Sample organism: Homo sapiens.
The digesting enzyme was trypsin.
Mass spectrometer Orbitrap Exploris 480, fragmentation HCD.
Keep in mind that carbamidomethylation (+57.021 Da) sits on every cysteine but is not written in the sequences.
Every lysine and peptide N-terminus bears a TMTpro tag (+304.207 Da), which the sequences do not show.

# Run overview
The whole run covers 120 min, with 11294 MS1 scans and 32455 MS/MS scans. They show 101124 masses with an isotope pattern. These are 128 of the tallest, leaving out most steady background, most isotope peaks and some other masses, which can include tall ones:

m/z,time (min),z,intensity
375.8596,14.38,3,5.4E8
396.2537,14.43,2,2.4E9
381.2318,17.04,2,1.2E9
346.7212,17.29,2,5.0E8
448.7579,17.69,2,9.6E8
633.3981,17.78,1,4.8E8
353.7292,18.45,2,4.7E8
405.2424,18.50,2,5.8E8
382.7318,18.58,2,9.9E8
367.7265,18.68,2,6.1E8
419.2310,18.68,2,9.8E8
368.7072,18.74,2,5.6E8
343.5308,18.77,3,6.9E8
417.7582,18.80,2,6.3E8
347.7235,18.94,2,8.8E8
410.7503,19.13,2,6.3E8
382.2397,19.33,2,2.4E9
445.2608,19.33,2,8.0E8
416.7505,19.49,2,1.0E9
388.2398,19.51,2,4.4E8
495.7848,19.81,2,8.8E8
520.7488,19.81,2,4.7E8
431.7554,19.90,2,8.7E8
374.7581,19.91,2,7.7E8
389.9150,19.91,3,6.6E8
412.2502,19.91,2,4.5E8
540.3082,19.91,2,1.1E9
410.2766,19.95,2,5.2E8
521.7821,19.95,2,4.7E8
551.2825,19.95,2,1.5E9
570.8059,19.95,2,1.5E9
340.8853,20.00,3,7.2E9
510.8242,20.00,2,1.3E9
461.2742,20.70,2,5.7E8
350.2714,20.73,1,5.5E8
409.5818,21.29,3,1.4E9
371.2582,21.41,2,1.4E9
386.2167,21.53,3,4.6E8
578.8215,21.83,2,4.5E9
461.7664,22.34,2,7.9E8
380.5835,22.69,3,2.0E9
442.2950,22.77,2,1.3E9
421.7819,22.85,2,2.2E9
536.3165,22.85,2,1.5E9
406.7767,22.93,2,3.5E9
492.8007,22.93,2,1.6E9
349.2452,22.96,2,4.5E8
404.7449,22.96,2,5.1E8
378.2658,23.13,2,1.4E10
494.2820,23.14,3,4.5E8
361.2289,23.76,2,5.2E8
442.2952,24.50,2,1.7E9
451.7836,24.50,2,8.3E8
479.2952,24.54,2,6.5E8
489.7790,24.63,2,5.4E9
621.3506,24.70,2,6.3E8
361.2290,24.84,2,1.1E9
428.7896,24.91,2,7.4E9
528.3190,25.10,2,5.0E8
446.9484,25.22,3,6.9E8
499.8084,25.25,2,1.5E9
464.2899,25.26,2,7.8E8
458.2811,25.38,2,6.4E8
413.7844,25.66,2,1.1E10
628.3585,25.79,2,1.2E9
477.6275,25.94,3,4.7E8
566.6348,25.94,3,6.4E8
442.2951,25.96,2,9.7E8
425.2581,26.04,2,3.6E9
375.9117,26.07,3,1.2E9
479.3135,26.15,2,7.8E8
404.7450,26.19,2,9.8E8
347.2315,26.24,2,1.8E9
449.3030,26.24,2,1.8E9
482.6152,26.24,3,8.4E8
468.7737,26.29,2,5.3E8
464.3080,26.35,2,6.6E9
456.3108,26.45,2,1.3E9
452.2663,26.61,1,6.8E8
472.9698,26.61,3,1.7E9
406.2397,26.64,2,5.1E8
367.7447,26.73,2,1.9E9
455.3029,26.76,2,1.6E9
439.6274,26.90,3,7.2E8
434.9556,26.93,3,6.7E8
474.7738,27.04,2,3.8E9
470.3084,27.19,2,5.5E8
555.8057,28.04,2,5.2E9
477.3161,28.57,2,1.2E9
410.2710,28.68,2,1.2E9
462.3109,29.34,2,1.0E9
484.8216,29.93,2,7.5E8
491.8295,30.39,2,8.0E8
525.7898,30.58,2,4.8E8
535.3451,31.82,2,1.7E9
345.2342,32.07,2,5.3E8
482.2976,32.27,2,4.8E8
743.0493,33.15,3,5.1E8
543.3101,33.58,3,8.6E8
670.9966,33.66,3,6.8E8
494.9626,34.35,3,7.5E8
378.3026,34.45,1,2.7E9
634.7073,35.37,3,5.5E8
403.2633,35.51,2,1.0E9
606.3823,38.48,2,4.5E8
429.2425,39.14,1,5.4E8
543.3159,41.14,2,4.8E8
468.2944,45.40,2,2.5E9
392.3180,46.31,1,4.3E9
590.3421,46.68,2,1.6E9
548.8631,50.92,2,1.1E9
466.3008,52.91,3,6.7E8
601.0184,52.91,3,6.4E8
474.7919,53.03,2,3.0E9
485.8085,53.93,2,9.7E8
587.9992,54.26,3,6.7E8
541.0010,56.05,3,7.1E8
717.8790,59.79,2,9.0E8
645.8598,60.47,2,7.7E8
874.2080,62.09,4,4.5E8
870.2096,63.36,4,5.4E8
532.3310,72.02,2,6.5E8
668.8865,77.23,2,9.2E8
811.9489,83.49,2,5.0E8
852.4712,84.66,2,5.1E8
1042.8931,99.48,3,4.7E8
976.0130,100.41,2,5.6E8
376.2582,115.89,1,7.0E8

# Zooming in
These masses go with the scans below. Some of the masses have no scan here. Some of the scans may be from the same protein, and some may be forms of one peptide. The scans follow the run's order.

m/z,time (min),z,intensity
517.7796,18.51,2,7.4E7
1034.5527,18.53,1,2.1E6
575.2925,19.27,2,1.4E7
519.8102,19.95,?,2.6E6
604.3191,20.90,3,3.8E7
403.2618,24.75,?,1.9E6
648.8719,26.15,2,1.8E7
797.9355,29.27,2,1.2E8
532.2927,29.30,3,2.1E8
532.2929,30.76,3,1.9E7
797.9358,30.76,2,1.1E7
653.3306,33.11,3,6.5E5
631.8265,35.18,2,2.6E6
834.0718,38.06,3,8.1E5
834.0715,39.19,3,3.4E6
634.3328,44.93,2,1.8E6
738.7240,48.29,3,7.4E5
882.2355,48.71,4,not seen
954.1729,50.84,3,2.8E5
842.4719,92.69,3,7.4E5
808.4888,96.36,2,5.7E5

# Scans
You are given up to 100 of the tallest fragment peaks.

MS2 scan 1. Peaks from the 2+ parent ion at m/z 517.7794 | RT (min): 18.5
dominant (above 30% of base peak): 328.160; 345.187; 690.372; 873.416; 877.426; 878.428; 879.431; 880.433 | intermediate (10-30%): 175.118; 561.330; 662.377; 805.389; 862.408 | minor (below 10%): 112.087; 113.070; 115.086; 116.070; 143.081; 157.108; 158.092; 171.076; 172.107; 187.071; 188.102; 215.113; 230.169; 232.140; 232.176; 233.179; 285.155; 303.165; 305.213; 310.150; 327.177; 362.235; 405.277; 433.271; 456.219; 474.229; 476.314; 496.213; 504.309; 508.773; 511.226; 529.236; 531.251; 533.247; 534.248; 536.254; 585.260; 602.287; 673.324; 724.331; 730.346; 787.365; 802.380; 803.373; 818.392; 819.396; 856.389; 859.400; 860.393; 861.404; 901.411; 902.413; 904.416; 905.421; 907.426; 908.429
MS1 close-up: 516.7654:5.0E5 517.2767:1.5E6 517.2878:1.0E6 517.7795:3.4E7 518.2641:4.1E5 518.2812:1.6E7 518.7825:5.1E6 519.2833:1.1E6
Proposed peptides:
  GAAGEP[Oxidation]GR - 90%
From: Collagen alpha-1(III) chain (COL3A1, P02461)
Explained peaks: {"112.087": "immonium R-NH3", "157.108": "y1-H2O", "158.092": "y1-NH3", "175.118": "y1", "215.113": "y2-NH3", "232.140": "y2", "305.213": "whole tag", "327.177": "y3-H2O", "328.160": "y3-NH3", "345.187": "y3", "362.235": "b1", "405.277": "a2", "433.271": "b2", "456.219": "y4-H2O", "474.229": "y4", "476.314": "a3", "504.309": "b3", "508.773": "precursor-H2O++", "531.251": "y5", "561.330": "b4", "585.260": "y6-NH3", "602.287": "y6", "662.377": "a5", "673.324": "y7", "690.372": "b5"}

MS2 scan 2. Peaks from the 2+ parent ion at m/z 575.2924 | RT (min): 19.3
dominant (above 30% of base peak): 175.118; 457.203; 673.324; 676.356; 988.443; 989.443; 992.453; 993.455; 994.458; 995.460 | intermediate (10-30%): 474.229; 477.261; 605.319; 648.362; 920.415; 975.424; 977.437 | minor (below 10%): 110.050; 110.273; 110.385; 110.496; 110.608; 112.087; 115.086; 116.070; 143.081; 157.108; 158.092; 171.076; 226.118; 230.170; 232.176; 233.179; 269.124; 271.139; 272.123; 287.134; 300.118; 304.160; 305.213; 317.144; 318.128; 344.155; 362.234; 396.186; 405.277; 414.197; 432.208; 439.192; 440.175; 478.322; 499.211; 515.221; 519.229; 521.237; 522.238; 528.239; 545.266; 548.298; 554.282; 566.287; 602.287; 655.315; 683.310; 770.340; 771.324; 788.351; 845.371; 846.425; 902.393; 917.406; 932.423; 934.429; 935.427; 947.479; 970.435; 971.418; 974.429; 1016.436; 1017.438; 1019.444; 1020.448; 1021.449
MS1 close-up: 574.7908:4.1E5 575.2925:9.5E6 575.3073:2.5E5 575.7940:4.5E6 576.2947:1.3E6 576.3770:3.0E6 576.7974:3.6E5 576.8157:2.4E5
Proposed peptides:
  GDAGAP[Oxidation]GER - 75%
From: Collagen alpha-1(III) chain (COL3A1, P02461), if the peptide is right
Explained peaks: {"112.087": "immonium R-NH3", "157.108": "y1-H2O", "158.092": "y1-NH3", "175.118": "y1", "287.134": "y2-NH3", "300.118": "int. P[Oxidation]GE", "304.160": "y2", "305.213": "whole tag", "344.155": "y3-NH3", "362.234": "b1", "457.203": "y4-NH3", "474.229": "y4", "477.261": "b2", "528.239": "y5-NH3", "545.266": "y5", "548.298": "b3", "566.287": "precursor-H2O++", "602.287": "y6", "605.319": "b4", "648.362": "a5", "655.315": "y7-H2O", "673.324": "y7", "676.356": "b5", "770.340": "y8-H2O", "771.324": "y8-NH3", "788.351": "y8", "846.425": "b7"}

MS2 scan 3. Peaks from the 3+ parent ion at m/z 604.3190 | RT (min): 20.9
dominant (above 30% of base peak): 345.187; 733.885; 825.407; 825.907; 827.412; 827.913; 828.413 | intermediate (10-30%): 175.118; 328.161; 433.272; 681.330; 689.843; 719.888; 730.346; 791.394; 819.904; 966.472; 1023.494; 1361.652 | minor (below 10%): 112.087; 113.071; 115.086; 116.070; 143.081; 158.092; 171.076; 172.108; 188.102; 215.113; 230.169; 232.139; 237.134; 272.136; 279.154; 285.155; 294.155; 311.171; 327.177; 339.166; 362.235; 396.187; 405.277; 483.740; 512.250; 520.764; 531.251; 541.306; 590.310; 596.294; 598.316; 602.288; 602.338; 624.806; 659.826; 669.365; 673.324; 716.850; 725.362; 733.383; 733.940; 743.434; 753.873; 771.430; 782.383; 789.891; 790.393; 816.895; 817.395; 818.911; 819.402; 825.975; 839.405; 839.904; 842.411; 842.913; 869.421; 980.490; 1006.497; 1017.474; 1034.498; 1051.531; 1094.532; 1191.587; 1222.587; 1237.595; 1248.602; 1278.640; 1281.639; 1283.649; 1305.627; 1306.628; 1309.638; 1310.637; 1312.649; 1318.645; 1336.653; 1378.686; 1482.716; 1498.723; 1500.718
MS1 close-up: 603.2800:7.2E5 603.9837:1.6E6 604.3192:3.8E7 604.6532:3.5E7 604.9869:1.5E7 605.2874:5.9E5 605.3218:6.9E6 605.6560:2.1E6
Relative to scan 1, the neutral mass is about 776.39 Da heavier. Recurring here: scan 1's b1, b2, y1, y2, y3, y5, y6 and y7.
Proposed peptides:
  GAP[Oxidation]GPAGPRGAAGEP[Oxidation]GR - 75%
From: Collagen alpha-1(III) chain (COL3A1, P02461), if the peptide is right
Explained peaks: {"112.087": "immonium R-NH3", "158.092": "y1-NH3", "175.118": "y1", "215.113": "y2-NH3", "232.139": "y2", "327.177": "y3-H2O", "328.161": "y3-NH3", "339.166": "int. AP[Oxidation]GP", "345.187": "y3", "362.235": "b1", "396.187": "int. P[Oxidation]GPAG", "405.277": "a2", "433.272": "b2", "483.740": "y10-NH3++", "512.250": "y11-NH3++", "520.764": "y11++", "531.251": "y5", "541.306": "b9++", "596.294": "y13-NH3++", "598.316": "precursor-H2O+++", "602.288": "y6", "624.806": "y14-NH3++", "669.365": "b13++", "673.324": "y7", "681.330": "y15-NH3++", "689.843": "y15++", "716.850": "y16-NH3++", "725.362": "y16++", "730.346": "y8", "733.885": "b14++", "743.434": "a6", "771.430": "b6", "869.421": "y9-NH3", "966.472": "y10-NH3", "1023.494": "y11-NH3", "1094.532": "y12-NH3", "1191.587": "y13-NH3", "1248.602": "y14-NH3", "1361.652": "y15-NH3", "1378.686": "y15"}

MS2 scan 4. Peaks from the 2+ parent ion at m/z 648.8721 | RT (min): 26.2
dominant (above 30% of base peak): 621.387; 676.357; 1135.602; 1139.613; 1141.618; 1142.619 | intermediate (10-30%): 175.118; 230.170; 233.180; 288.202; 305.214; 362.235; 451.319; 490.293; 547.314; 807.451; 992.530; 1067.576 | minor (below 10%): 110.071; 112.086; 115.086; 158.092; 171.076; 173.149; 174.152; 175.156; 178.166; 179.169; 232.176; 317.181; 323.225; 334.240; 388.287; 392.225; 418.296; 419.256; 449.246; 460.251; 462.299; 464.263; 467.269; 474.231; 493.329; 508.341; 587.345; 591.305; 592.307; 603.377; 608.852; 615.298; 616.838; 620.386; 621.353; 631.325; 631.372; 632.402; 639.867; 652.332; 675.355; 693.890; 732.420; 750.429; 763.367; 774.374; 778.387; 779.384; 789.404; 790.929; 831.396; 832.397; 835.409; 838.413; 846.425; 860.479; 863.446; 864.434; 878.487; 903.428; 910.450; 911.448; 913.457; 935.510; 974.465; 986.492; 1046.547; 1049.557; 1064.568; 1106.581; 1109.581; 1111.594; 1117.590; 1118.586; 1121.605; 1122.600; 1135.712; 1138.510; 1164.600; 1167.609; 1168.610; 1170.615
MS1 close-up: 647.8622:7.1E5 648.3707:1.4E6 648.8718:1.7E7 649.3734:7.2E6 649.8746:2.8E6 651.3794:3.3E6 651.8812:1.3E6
Proposed peptides:
  GGAGEP[Oxidation]GK - 90%
From: Collagen alpha-1(III) chain (COL3A1, P02461) (or a close relative)
Explained peaks: {"305.214": "whole tag", "334.240": "a1", "362.235": "b1", "419.256": "b2", "451.319": "y1", "462.299": "a3", "490.293": "b3", "508.341": "y2", "547.314": "b4", "603.377": "y3-H2O", "621.387": "y3", "639.867": "precursor-H2O++", "676.357": "b5", "732.420": "y4-H2O", "750.429": "y4", "789.404": "b6", "807.451": "y5", "846.425": "b7", "860.479": "y6-H2O", "878.487": "y6", "935.510": "y7"}

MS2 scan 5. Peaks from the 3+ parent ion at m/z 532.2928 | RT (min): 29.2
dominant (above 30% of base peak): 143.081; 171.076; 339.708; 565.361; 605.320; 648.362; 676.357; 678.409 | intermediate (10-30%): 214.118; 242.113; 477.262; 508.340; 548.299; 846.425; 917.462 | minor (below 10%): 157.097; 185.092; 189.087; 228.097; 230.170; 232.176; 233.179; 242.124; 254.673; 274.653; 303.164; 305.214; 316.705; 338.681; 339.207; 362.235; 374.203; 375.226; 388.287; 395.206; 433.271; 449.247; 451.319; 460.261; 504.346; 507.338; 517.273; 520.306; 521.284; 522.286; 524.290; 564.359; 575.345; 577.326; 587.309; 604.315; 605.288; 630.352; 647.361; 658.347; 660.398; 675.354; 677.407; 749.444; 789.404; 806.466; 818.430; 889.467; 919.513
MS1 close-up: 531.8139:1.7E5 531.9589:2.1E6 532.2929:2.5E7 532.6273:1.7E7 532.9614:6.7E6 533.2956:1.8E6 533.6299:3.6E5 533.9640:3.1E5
Proposed peptides:
  GDAGAP[Oxidation]GAP[Oxidation]GGK - 90%
From: Collagen alpha-1(III) chain (COL3A1, P02461)
Explained peaks: {"143.081": "int. P[Oxidation]G-CO", "157.097": "int. AP[Oxidation]-CO", "171.076": "int. P[Oxidation]G", "185.092": "int. AP[Oxidation]", "228.097": "int. P[Oxidation]GG", "242.113": "int. GAP[Oxidation]", "254.673": "y2++", "305.214": "whole tag", "339.708": "y4++", "362.235": "b1", "375.226": "y5++", "451.319": "y1", "460.261": "y7++", "477.262": "b2", "508.340": "y2", "520.306": "a3", "524.290": "y9++", "548.299": "b3", "565.361": "y3", "577.326": "a4", "587.309": "b4-H2O", "605.320": "b4", "648.362": "a5", "658.347": "b5-H2O", "660.398": "y4-H2O", "676.357": "b5", "678.409": "y4", "749.444": "y5", "789.404": "b6", "806.466": "y6", "818.430": "a7", "846.425": "b7", "889.467": "a8", "917.462": "b8", "919.513": "y7"}

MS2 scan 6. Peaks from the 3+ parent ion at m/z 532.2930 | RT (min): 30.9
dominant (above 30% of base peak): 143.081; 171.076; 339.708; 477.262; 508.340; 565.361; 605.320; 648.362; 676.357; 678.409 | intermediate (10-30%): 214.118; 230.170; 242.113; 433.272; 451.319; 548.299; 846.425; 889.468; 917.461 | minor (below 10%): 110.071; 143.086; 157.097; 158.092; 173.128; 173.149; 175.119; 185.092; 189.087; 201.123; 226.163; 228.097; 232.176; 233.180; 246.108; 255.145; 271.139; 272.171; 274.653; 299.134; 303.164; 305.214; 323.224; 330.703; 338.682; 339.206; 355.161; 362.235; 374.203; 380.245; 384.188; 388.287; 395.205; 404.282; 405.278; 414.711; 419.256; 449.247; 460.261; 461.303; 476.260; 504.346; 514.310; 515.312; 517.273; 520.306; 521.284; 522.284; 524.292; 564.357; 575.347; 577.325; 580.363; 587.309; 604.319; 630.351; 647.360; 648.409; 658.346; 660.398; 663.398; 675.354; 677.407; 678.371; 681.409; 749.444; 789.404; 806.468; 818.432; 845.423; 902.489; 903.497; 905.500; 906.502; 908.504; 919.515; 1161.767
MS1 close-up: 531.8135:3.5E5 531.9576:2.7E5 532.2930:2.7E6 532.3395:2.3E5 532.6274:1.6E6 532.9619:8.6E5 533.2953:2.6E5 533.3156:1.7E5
Same precursor as scan 5, but 2 min later. The peaks in common include that scan's y3, y4, y4++, y5, y6, y7, y7++ and y9++.
Proposed peptides:
  GDAGAP[Oxidation]GAP[Oxidation]GGK - 90%
From: Collagen alpha-1(III) chain (COL3A1, P02461)
Explained peaks: {"143.081": "int. P[Oxidation]G-CO", "157.097": "int. AP[Oxidation]-CO", "171.076": "int. P[Oxidation]G", "185.092": "int. AP[Oxidation]", "226.163": "y1++", "228.097": "int. P[Oxidation]GG", "242.113": "int. GAP[Oxidation]", "299.134": "int. GAP[Oxidation]G", "305.214": "whole tag", "339.708": "y4++", "355.161": "int. P[Oxidation]GAP[Oxidation]", "362.235": "b1", "451.319": "y1", "460.261": "y7++", "477.262": "b2", "508.340": "y2", "520.306": "a3", "524.292": "y9++", "548.299": "b3", "565.361": "y3", "577.325": "a4", "587.309": "b4-H2O", "605.320": "b4", "648.362": "a5", "658.346": "b5-H2O", "660.398": "y4-H2O", "676.357": "b5", "678.409": "y4", "749.444": "y5", "789.404": "b6", "806.468": "y6", "818.432": "a7", "846.425": "b7", "889.468": "a8", "902.489": "y7-NH3", "917.461": "b8", "919.515": "y7"}

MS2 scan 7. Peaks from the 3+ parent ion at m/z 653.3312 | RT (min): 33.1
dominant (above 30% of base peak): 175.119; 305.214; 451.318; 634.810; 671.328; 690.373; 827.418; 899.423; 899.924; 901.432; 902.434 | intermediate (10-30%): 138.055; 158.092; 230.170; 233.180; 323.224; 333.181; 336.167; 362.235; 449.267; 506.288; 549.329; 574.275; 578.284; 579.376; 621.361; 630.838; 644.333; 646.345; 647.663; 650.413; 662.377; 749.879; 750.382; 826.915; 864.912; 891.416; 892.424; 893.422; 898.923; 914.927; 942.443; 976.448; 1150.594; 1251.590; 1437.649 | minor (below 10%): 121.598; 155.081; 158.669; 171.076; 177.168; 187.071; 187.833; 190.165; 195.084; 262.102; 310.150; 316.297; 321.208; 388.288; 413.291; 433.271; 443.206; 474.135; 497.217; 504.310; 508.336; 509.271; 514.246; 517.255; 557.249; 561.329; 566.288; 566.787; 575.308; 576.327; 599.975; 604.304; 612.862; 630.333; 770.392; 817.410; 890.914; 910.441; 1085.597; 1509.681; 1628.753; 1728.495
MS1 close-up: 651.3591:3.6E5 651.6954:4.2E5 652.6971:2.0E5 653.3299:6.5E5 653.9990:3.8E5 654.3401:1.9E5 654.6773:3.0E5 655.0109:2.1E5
Compared with scan 1, the neutral mass is about 923.43 Da heavier. Recurring here: that scan's b1, b2, b3, b4, b5 and y1.
Proposed peptides:
  GAAGEP[Oxidation]GRDGVPGGPGMR - 90%
From: Collagen alpha-1(III) chain (COL3A1, P02461)
Explained peaks: {"158.092": "y1-NH3", "175.119": "y1", "305.214": "whole tag", "336.167": "y7++", "362.235": "b1", "433.271": "b2", "443.206": "y4-NH3", "497.217": "int. PGGPGM", "504.310": "b3", "517.255": "y5", "557.249": "y6-NH3", "561.329": "b4", "566.288": "b9++", "566.787": "b9++ iso1", "574.275": "y6", "578.284": "y12++", "634.810": "y13++", "644.333": "b11++", "662.377": "a5", "671.328": "y7", "690.373": "b5", "749.879": "b14++", "770.392": "y8", "826.915": "b16++", "827.418": "y9", "942.443": "y10", "1251.590": "y13-NH3", "1437.649": "y15-NH3"}

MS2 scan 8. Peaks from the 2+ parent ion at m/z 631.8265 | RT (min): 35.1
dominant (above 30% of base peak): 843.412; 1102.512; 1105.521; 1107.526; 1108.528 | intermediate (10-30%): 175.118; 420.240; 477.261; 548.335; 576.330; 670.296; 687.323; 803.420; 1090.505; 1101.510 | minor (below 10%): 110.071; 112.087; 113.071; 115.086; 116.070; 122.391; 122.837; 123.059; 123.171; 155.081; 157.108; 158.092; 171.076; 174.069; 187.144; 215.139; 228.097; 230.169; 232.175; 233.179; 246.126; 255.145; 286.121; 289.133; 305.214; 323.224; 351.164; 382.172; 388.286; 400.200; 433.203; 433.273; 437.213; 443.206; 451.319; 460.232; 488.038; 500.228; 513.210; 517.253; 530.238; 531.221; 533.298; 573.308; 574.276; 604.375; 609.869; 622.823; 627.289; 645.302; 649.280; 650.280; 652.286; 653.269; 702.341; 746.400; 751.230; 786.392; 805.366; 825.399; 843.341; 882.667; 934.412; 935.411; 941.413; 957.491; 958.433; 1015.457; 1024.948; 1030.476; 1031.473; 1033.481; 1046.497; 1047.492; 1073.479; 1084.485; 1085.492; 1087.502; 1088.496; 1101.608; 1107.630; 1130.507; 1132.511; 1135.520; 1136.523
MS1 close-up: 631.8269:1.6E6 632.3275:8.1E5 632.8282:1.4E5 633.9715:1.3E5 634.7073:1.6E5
Compared with scan 7, the neutral mass is about 695.33 Da lighter. Shared peaks include that scan's y1, y5 and y6.
Proposed peptides:
  DGVP[Oxidation]GGPGMR - 90%
From: Collagen alpha-1(III) chain (COL3A1, P02461)
Explained peaks: {"112.087": "immonium R-NH3", "157.108": "y1-H2O", "158.092": "y1-NH3", "175.118": "y1", "228.097": "int. P[Oxidation]GG", "286.121": "int. PGM", "289.133": "y2-NH3", "305.214": "whole tag", "382.172": "int. P[Oxidation]GGPG", "420.240": "b1", "443.206": "y4-NH3", "460.232": "y4", "477.261": "b2", "500.228": "y5-NH3", "513.210": "int. P[Oxidation]GGPGM", "517.253": "y5", "548.335": "a3", "574.276": "y6", "576.330": "b3", "622.823": "precursor-H2O++", "670.296": "y7-NH3", "687.323": "y7", "746.400": "b5", "786.392": "y8", "803.420": "b6", "843.412": "y9", "957.491": "b8"}

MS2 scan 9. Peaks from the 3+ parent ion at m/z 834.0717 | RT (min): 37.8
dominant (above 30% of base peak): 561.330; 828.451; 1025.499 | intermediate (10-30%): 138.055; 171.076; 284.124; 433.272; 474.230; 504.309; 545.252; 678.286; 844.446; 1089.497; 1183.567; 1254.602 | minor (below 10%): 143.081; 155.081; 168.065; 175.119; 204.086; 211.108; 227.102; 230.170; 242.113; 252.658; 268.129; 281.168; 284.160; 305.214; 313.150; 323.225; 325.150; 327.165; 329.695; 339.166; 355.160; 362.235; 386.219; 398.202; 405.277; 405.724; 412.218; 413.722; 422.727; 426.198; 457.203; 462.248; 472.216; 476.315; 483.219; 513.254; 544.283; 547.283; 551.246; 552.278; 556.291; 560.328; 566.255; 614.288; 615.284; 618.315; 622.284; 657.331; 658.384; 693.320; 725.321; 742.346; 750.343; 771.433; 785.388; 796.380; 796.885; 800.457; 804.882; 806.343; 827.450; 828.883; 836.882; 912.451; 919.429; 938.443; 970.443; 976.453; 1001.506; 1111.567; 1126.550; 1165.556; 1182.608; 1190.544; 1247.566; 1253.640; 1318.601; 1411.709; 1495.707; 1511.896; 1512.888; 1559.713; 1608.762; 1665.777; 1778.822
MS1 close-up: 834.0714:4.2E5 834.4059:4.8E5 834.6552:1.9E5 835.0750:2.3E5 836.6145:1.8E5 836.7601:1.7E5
Proposed peptides:
  GAAGPP[Oxidation]GP[Oxidation]P[Oxidation]GAAGTP[Oxidation]GLQGM[Oxidation]P[Oxidation]GER - 75%
From: Collagen alpha-1(III) chain (COL3A1, P02461), if the peptide is right
Explained peaks: {"143.081": "int. AA", "155.081": "int. GP", "171.076": "int. P[Oxidation]G", "175.119": "y1", "211.108": "int. PP[Oxidation]", "227.102": "int. P[Oxidation]P[Oxidation]", "242.113": "int. P[Oxidation]GA", "268.129": "int. GPP[Oxidation]", "284.124": "int. P[Oxidation]GP[Oxidation]", "284.160": "int. P[Oxidation]GL", "305.214": "whole tag", "313.150": "int. P[Oxidation]GAA", "325.150": "int. GPP[Oxidation]G", "339.166": "int. AGPP[Oxidation]", "355.160": "int. P[Oxidation]P[Oxidation]GA", "362.235": "b1", "405.277": "a2", "412.218": "int. P[Oxidation]GLQ", "426.198": "int. P[Oxidation]P[Oxidation]GAA", "433.272": "b2", "457.203": "y4-NH3", "474.230": "y4", "476.315": "a3", "483.219": "int. P[Oxidation]P[Oxidation]GAAG", "504.309": "b3", "513.254": "y10-CH4SO++", "545.252": "y10++", "551.246": "int. PP[Oxidation]GP[Oxidation]P[Oxidation]G", "561.330": "b4", "614.288": "y6-CH4SO", "615.284": "y12-H2O++", "658.384": "b5", "678.286": "y6", "742.346": "y7-CH4SO", "771.433": "b6", "800.457": "a7", "804.882": "y17-CH4SO++", "806.343": "y7", "828.451": "b7", "836.882": "y17++", "912.451": "y9-CH4SO", "919.429": "y8", "938.443": "y20-CH4SO++", "970.443": "y20++", "976.453": "y9", "1025.499": "y10-CH4SO", "1089.497": "y10", "1111.567": "b10", "1126.550": "y11-CH4SO", "1182.608": "b11", "1183.567": "y12-CH4SO", "1190.544": "y11", "1247.566": "y12", "1253.640": "b12", "1254.602": "y13-CH4SO", "1318.601": "y13", "1411.709": "b14", "1495.707": "y16-CH4SO", "1559.713": "y16", "1608.762": "y17-CH4SO", "1665.777": "y18-CH4SO", "1778.822": "y19-CH4SO"}

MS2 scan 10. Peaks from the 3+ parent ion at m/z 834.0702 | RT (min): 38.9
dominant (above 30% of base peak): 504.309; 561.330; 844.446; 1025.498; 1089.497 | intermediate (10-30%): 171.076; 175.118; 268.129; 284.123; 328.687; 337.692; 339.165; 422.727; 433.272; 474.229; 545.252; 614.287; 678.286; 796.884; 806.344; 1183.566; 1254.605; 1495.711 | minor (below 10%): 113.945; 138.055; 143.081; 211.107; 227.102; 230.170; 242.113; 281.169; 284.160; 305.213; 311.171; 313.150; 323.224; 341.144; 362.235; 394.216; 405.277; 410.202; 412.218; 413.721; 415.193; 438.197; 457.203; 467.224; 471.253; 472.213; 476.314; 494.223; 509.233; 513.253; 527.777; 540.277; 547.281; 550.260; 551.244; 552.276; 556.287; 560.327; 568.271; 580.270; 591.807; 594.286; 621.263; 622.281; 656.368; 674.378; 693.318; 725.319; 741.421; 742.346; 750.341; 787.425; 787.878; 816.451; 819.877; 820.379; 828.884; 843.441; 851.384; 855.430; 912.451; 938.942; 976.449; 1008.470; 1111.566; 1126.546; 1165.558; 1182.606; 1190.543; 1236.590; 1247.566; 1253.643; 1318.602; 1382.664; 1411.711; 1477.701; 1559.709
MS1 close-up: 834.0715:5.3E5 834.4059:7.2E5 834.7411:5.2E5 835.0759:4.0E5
Proposed peptides:
  GAAGP[Oxidation]P[Oxidation]GPP[Oxidation]GAAGTP[Oxidation]GLQGM[Oxidation]P[Oxidation]GER - 75%
From: Collagen alpha-1(III) chain (COL3A1, P02461), if the peptide is right
Explained peaks: {"143.081": "int. AA", "171.076": "int. GP[Oxidation]", "175.118": "y1", "211.107": "int. PP[Oxidation]", "227.102": "int. P[Oxidation]P[Oxidation]", "242.113": "int. AGP[Oxidation]", "268.129": "int. P[Oxidation]GP", "284.123": "int. GP[Oxidation]P[Oxidation]", "284.160": "int. P[Oxidation]GL", "305.213": "whole tag", "313.150": "int. AAGP[Oxidation]", "339.165": "int. PP[Oxidation]GA", "341.144": "int. GP[Oxidation]P[Oxidation]G", "362.235": "b1", "405.277": "a2", "410.202": "int. PP[Oxidation]GAA", "412.218": "int. P[Oxidation]GLQ", "433.272": "b2", "438.197": "int. P[Oxidation]GPP[Oxidation]G", "457.203": "y4-NH3", "467.224": "int. PP[Oxidation]GAAG", "474.229": "y4", "476.314": "a3", "494.223": "int. P[Oxidation]P[Oxidation]GPP[Oxidation]", "504.309": "b3", "509.233": "int. P[Oxidation]GPP[Oxidation]GA", "513.253": "y10-CH4SO++", "545.252": "y10++", "551.244": "int. P[Oxidation]P[Oxidation]GPP[Oxidation]G", "561.330": "b4", "614.287": "y6-CH4SO", "621.263": "y5", "656.368": "b5-H2O", "674.378": "b5", "678.286": "y6", "742.346": "y7-CH4SO", "787.425": "b6", "796.884": "y17-CH4SO++", "806.344": "y7", "816.451": "a7", "819.877": "y17-H2O++", "820.379": "y17-H2O++ iso1", "828.884": "y17++", "844.446": "b7", "855.430": "y8-CH4SO", "912.451": "y9-CH4SO", "976.449": "y9", "1025.498": "y10-CH4SO", "1089.497": "y10", "1111.566": "b10", "1126.546": "y11-CH4SO", "1182.606": "b11", "1183.566": "y12-CH4SO", "1190.543": "y11", "1247.566": "y12", "1253.643": "b12", "1254.605": "y13-CH4SO", "1318.602": "y13", "1382.664": "y15-CH4SO", "1411.711": "b14", "1495.711": "y16-CH4SO", "1559.709": "y16"}

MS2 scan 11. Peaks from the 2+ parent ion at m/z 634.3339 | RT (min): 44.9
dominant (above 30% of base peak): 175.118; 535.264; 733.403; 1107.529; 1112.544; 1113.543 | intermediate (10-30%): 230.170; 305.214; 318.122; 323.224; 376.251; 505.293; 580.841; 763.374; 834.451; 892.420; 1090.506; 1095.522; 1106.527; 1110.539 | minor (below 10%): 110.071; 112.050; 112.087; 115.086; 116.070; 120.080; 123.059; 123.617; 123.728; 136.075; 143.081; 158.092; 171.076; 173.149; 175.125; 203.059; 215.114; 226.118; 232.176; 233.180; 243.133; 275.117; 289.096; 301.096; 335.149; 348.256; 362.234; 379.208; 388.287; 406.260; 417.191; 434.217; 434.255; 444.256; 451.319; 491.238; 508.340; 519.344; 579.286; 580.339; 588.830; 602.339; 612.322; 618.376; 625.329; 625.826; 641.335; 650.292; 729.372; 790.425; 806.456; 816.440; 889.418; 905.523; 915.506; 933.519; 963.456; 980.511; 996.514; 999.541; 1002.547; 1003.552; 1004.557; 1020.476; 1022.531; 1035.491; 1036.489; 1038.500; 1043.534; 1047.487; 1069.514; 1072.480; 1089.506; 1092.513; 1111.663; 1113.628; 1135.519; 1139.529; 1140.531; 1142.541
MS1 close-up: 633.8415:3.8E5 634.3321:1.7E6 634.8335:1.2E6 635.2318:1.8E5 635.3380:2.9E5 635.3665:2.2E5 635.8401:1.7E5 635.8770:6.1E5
Proposed peptides:
  AELDTVCR - 99%
From: HLA class II histocompatibility antigen, DQ beta 1 chain (HLA-DQB1, P01920)
Explained peaks: {"112.087": "immonium R-NH3", "158.092": "y1-NH3", "175.118": "y1", "305.214": "whole tag", "318.122": "y2-NH3", "335.149": "y2", "348.256": "a1", "376.251": "b1", "417.191": "y3-NH3", "434.217": "y3", "505.293": "b2", "535.264": "y4", "618.376": "b3", "625.329": "precursor-H2O++", "625.826": "precursor-NH3++", "650.292": "y5", "733.403": "b4", "763.374": "y6", "806.456": "a5", "816.440": "b5-H2O", "834.451": "b5", "892.420": "y7", "905.523": "a6", "915.506": "b6-H2O", "933.519": "b6"}

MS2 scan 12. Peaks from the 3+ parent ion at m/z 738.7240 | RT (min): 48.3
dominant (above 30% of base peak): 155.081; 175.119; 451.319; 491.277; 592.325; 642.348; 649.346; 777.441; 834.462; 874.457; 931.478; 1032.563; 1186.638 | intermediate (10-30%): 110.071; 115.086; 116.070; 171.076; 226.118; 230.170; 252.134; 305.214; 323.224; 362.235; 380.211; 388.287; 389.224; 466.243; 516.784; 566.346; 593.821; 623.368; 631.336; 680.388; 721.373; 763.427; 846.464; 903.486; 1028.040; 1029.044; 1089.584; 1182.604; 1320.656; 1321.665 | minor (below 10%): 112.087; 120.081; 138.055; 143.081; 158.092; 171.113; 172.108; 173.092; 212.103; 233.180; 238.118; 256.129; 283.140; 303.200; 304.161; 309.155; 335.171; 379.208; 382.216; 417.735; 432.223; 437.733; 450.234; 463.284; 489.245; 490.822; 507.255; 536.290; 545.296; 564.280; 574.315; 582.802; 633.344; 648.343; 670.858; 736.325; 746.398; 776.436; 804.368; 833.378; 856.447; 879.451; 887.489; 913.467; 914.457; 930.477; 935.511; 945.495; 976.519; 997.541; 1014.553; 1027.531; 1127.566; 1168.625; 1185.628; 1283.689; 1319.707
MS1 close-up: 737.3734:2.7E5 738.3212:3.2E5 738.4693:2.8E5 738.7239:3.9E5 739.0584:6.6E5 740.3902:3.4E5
Proposed peptides:
  GETGPQGPPGPTGPGGDK - 99%
From: Collagen alpha-1(III) chain (COL3A1, P02461)
Explained peaks: {"155.081": "int. GP", "212.103": "int. GPG", "226.118": "int. PQ", "238.118": "int. TGP-H2O", "252.134": "int. GPP", "256.129": "int. TGP", "283.140": "int. GPQ", "305.214": "whole tag", "309.155": "int. GPPG", "362.235": "b1", "389.224": "y5++", "417.735": "y6++", "450.234": "int. PPGPT", "451.319": "y1", "463.284": "a2", "491.277": "b2", "507.255": "int. PPGPTG", "516.784": "y8++", "536.290": "y9-H2O++", "545.296": "y9++", "566.346": "y2", "574.315": "b3-H2O", "592.325": "b3", "593.821": "y10++", "623.368": "y3", "631.336": "b4-H2O", "633.344": "y11-H2O++", "642.348": "y11++", "649.346": "b4", "670.858": "y12++", "680.388": "y4", "746.398": "b5", "777.441": "y5", "834.462": "y6", "846.464": "a6", "856.447": "b6-H2O", "874.457": "b6", "903.486": "a7", "913.467": "b7-H2O", "914.457": "b7-NH3", "931.478": "b7", "935.511": "y7", "1014.553": "y8-H2O", "1032.563": "y8", "1089.584": "y9", "1168.625": "y10-H2O", "1182.604": "b10", "1186.638": "y10", "1283.689": "y11"}

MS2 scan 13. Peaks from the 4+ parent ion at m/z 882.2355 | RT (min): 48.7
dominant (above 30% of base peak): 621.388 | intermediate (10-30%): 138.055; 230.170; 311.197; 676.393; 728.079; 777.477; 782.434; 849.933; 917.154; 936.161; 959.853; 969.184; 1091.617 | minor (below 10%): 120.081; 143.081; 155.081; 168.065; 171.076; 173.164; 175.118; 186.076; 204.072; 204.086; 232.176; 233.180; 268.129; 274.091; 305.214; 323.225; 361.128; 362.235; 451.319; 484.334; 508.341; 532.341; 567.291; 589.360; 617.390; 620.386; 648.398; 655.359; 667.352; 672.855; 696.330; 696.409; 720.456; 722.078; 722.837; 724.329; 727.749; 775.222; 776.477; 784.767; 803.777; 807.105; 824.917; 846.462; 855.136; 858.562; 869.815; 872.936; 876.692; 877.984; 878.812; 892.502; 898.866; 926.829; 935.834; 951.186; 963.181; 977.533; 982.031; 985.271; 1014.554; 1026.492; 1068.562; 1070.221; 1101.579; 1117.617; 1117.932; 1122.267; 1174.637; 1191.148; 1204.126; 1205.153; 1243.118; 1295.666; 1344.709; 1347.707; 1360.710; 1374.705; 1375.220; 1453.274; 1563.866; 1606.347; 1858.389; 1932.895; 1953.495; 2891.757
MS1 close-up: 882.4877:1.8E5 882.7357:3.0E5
Proposed peptides:
  GGLGSP[Oxidation]GP[Oxidation]KGDKGEP[Oxidation]GGPGADGVP[Oxidation]GK - 75%
From: Collagen alpha-1(III) chain (COL3A1, P02461), if the peptide is right
Explained peaks: {"143.081": "int. P[Oxidation]G-CO", "155.081": "int. GP", "171.076": "int. P[Oxidation]G", "305.214": "whole tag", "311.197": "y3++", "362.235": "b1", "451.319": "y1", "508.341": "y2", "532.341": "b3", "589.360": "b4", "621.388": "y3", "648.398": "a5", "672.855": "y12++", "676.393": "b5", "696.409": "b9++", "720.456": "y4", "728.079": "b14+++", "777.477": "y5", "782.434": "b11++", "784.767": "b16+++", "803.777": "b17+++", "846.462": "b7", "855.136": "b19+++", "877.984": "precursor-NH3++++", "878.812": "b20+++", "892.502": "y6", "917.154": "b21+++", "936.161": "b22+++", "969.184": "b23+++", "982.031": "y15++", "1091.617": "b14++", "1117.617": "y9", "1174.637": "y10", "1205.153": "b17++", "1344.709": "y12", "1375.220": "b21++", "1453.274": "b23++", "1563.866": "b11"}

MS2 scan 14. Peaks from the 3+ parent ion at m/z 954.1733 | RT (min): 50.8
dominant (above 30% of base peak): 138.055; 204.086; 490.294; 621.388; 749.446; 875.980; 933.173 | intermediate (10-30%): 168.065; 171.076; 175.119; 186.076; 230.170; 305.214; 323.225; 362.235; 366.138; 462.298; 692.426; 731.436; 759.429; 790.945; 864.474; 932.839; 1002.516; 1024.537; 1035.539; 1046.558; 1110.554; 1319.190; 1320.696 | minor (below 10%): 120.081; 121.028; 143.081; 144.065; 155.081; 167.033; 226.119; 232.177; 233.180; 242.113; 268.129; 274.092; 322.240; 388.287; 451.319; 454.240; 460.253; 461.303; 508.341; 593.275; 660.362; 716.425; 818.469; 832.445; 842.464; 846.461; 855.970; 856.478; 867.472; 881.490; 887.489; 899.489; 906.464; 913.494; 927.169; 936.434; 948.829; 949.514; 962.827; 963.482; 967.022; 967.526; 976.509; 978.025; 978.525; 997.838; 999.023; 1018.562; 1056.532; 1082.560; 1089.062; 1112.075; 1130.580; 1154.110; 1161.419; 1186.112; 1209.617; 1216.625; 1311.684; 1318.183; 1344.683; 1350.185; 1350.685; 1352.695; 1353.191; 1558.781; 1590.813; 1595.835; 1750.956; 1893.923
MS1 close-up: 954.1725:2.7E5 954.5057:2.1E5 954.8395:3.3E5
Proposed peptides:
  GQP[Oxidation]GVM[Oxidation]GFP[Oxidation]GP[Oxidation]KGNDGAP[Oxidation]GK - 75%
From: Collagen alpha-1(III) chain (COL3A1, P02461), if the peptide is right
Explained peaks: {"120.081": "immonium F", "242.113": "int. GAP[Oxidation]", "305.214": "whole tag", "362.235": "b1", "451.319": "y1", "462.298": "a2", "490.294": "b2", "508.341": "y2", "621.388": "y3", "660.362": "b4", "692.426": "y4", "716.425": "int. P[Oxidation]GP[Oxidation]K", "731.436": "a5", "749.446": "y5", "759.429": "b5", "790.945": "y10++", "832.445": "int. P[Oxidation]KGND", "842.464": "b6-CH4SO", "846.461": "y6-H2O", "864.474": "y6", "867.472": "y12-NH3++", "875.980": "y12++", "887.489": "int. P[Oxidation]GP[Oxidation]KGN", "899.489": "b7-CH4SO", "906.464": "b6", "913.494": "b12++", "932.839": "precursor-CH4SO+++", "933.173": "precursor-CH4SO+++ iso1", "949.514": "y13++", "963.482": "b7", "978.025": "y14++", "978.525": "y14++ iso1", "999.023": "b14++", "1035.539": "y8", "1046.558": "b8-CH4SO", "1056.532": "b15++", "1082.560": "a8", "1110.554": "b8", "1154.110": "y18-CH4SO++", "1186.112": "y18++", "1216.625": "b10-CH4SO", "1750.956": "y12"}

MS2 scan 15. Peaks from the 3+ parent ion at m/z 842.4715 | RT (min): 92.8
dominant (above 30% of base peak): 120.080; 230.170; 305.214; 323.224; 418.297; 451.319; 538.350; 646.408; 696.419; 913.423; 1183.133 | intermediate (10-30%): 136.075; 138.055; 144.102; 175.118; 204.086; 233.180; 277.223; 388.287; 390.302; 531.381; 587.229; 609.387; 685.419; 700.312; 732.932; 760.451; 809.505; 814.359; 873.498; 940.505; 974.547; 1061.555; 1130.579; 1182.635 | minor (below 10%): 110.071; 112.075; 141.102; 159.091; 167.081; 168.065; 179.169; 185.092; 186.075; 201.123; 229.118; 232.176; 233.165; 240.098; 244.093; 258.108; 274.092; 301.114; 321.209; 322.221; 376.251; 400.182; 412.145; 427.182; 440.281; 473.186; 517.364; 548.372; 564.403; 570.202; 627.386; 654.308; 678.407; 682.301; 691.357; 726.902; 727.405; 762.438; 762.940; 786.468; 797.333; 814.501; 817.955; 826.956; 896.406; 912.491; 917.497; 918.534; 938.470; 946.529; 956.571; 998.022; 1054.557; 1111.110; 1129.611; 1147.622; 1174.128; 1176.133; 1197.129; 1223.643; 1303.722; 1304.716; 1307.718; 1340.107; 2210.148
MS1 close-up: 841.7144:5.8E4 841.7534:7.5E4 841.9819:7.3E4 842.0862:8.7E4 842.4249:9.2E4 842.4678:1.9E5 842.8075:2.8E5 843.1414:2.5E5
Proposed peptides: no peptide assigned

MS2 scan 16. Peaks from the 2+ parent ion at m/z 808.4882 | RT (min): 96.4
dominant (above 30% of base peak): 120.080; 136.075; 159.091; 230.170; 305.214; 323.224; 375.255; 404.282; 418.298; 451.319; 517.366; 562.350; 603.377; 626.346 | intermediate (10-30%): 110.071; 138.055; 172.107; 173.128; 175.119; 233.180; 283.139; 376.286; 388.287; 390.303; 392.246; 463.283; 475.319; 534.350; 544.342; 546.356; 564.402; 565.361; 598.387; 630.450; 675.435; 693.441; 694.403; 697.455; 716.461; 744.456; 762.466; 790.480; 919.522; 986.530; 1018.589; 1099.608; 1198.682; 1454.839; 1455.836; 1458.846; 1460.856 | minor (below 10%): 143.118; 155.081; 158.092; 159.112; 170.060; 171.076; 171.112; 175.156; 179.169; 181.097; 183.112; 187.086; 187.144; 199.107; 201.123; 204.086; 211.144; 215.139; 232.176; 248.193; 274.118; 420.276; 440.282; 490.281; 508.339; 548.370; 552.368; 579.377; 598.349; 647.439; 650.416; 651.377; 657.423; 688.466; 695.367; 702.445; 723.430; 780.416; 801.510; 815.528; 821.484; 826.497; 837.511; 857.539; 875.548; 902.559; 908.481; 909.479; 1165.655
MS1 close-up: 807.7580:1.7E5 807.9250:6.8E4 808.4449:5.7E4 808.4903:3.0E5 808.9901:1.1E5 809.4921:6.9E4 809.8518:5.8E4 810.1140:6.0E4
Proposed peptides:
  LVLCEVFK - 99%
From: Glutamine synthetase (GLUL, P15104)
Explained peaks: {"120.080": "immonium F", "305.214": "whole tag", "390.303": "a1", "418.298": "b1", "451.319": "y1", "517.366": "b2", "598.387": "y2", "630.450": "b3", "697.455": "y3", "790.480": "b4", "826.497": "y4", "919.522": "b5", "986.530": "y5", "1018.589": "b6", "1099.608": "y6", "1165.655": "b7", "1198.682": "y7"}

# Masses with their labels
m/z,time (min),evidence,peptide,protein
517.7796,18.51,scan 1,GAAGEP[Oxidation]GR,COL3A1
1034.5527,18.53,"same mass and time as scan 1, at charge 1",GAAGEP[Oxidation]GR,COL3A1
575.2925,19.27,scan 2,GDAGAP[Oxidation]GER (uncertain),"COL3A1, if the peptide is right"
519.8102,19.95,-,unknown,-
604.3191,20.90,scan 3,GAP[Oxidation]GPAGPRGAAGEP[Oxidation]GR (uncertain),"COL3A1, if the peptide is right"
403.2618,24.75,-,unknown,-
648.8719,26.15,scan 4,GGAGEP[Oxidation]GK,COL3A1 (or a close relative)
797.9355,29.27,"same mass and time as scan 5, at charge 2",GDAGAP[Oxidation]GAP[Oxidation]GGK,COL3A1
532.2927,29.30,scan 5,GDAGAP[Oxidation]GAP[Oxidation]GGK,COL3A1
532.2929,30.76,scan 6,GDAGAP[Oxidation]GAP[Oxidation]GGK,COL3A1
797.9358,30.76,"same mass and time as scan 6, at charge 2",GDAGAP[Oxidation]GAP[Oxidation]GGK,COL3A1
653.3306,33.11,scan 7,GAAGEP[Oxidation]GRDGVPGGPGMR,COL3A1
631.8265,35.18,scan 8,DGVP[Oxidation]GGPGMR,COL3A1
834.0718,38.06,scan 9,GAAGPP[Oxidation]GP[Oxidation]P[Oxidation]GAAGTP[Oxidation]GLQGM[Oxidation]P[Oxidation]GER (uncertain),"COL3A1, if the peptide is right"
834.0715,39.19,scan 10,GAAGP[Oxidation]P[Oxidation]GPP[Oxidation]GAAGTP[Oxidation]GLQGM[Oxidation]P[Oxidation]GER (uncertain),"COL3A1, if the peptide is right"
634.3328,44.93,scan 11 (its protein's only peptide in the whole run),AELDTVCR,HLA-DQB1 (rests on one peptide)
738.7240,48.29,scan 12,GETGPQGPPGPTGPGGDK,COL3A1
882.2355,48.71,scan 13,GGLGSP[Oxidation]GP[Oxidation]KGDKGEP[Oxidation]GGPGADGVP[Oxidation]GK (uncertain),"COL3A1, if the peptide is right"
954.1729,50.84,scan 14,GQP[Oxidation]GVM[Oxidation]GFP[Oxidation]GP[Oxidation]KGNDGAP[Oxidation]GK (uncertain),"COL3A1, if the peptide is right"
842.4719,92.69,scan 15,unknown,-
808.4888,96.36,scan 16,LVLCEVFK,GLUL

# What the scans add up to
- Scans 1, 4, 5, 6, 7, 8 and 12: 6 peptides of Collagen alpha-1(III) chain (COL3A1, P02461). These scans cover residues 429-436, 519-536, 612-629 and 663-674 of its 1466 residues. 1 of the peptides could also come from a close relative. Scans 2, 3, 9, 10, 13 and 14 may belong here too.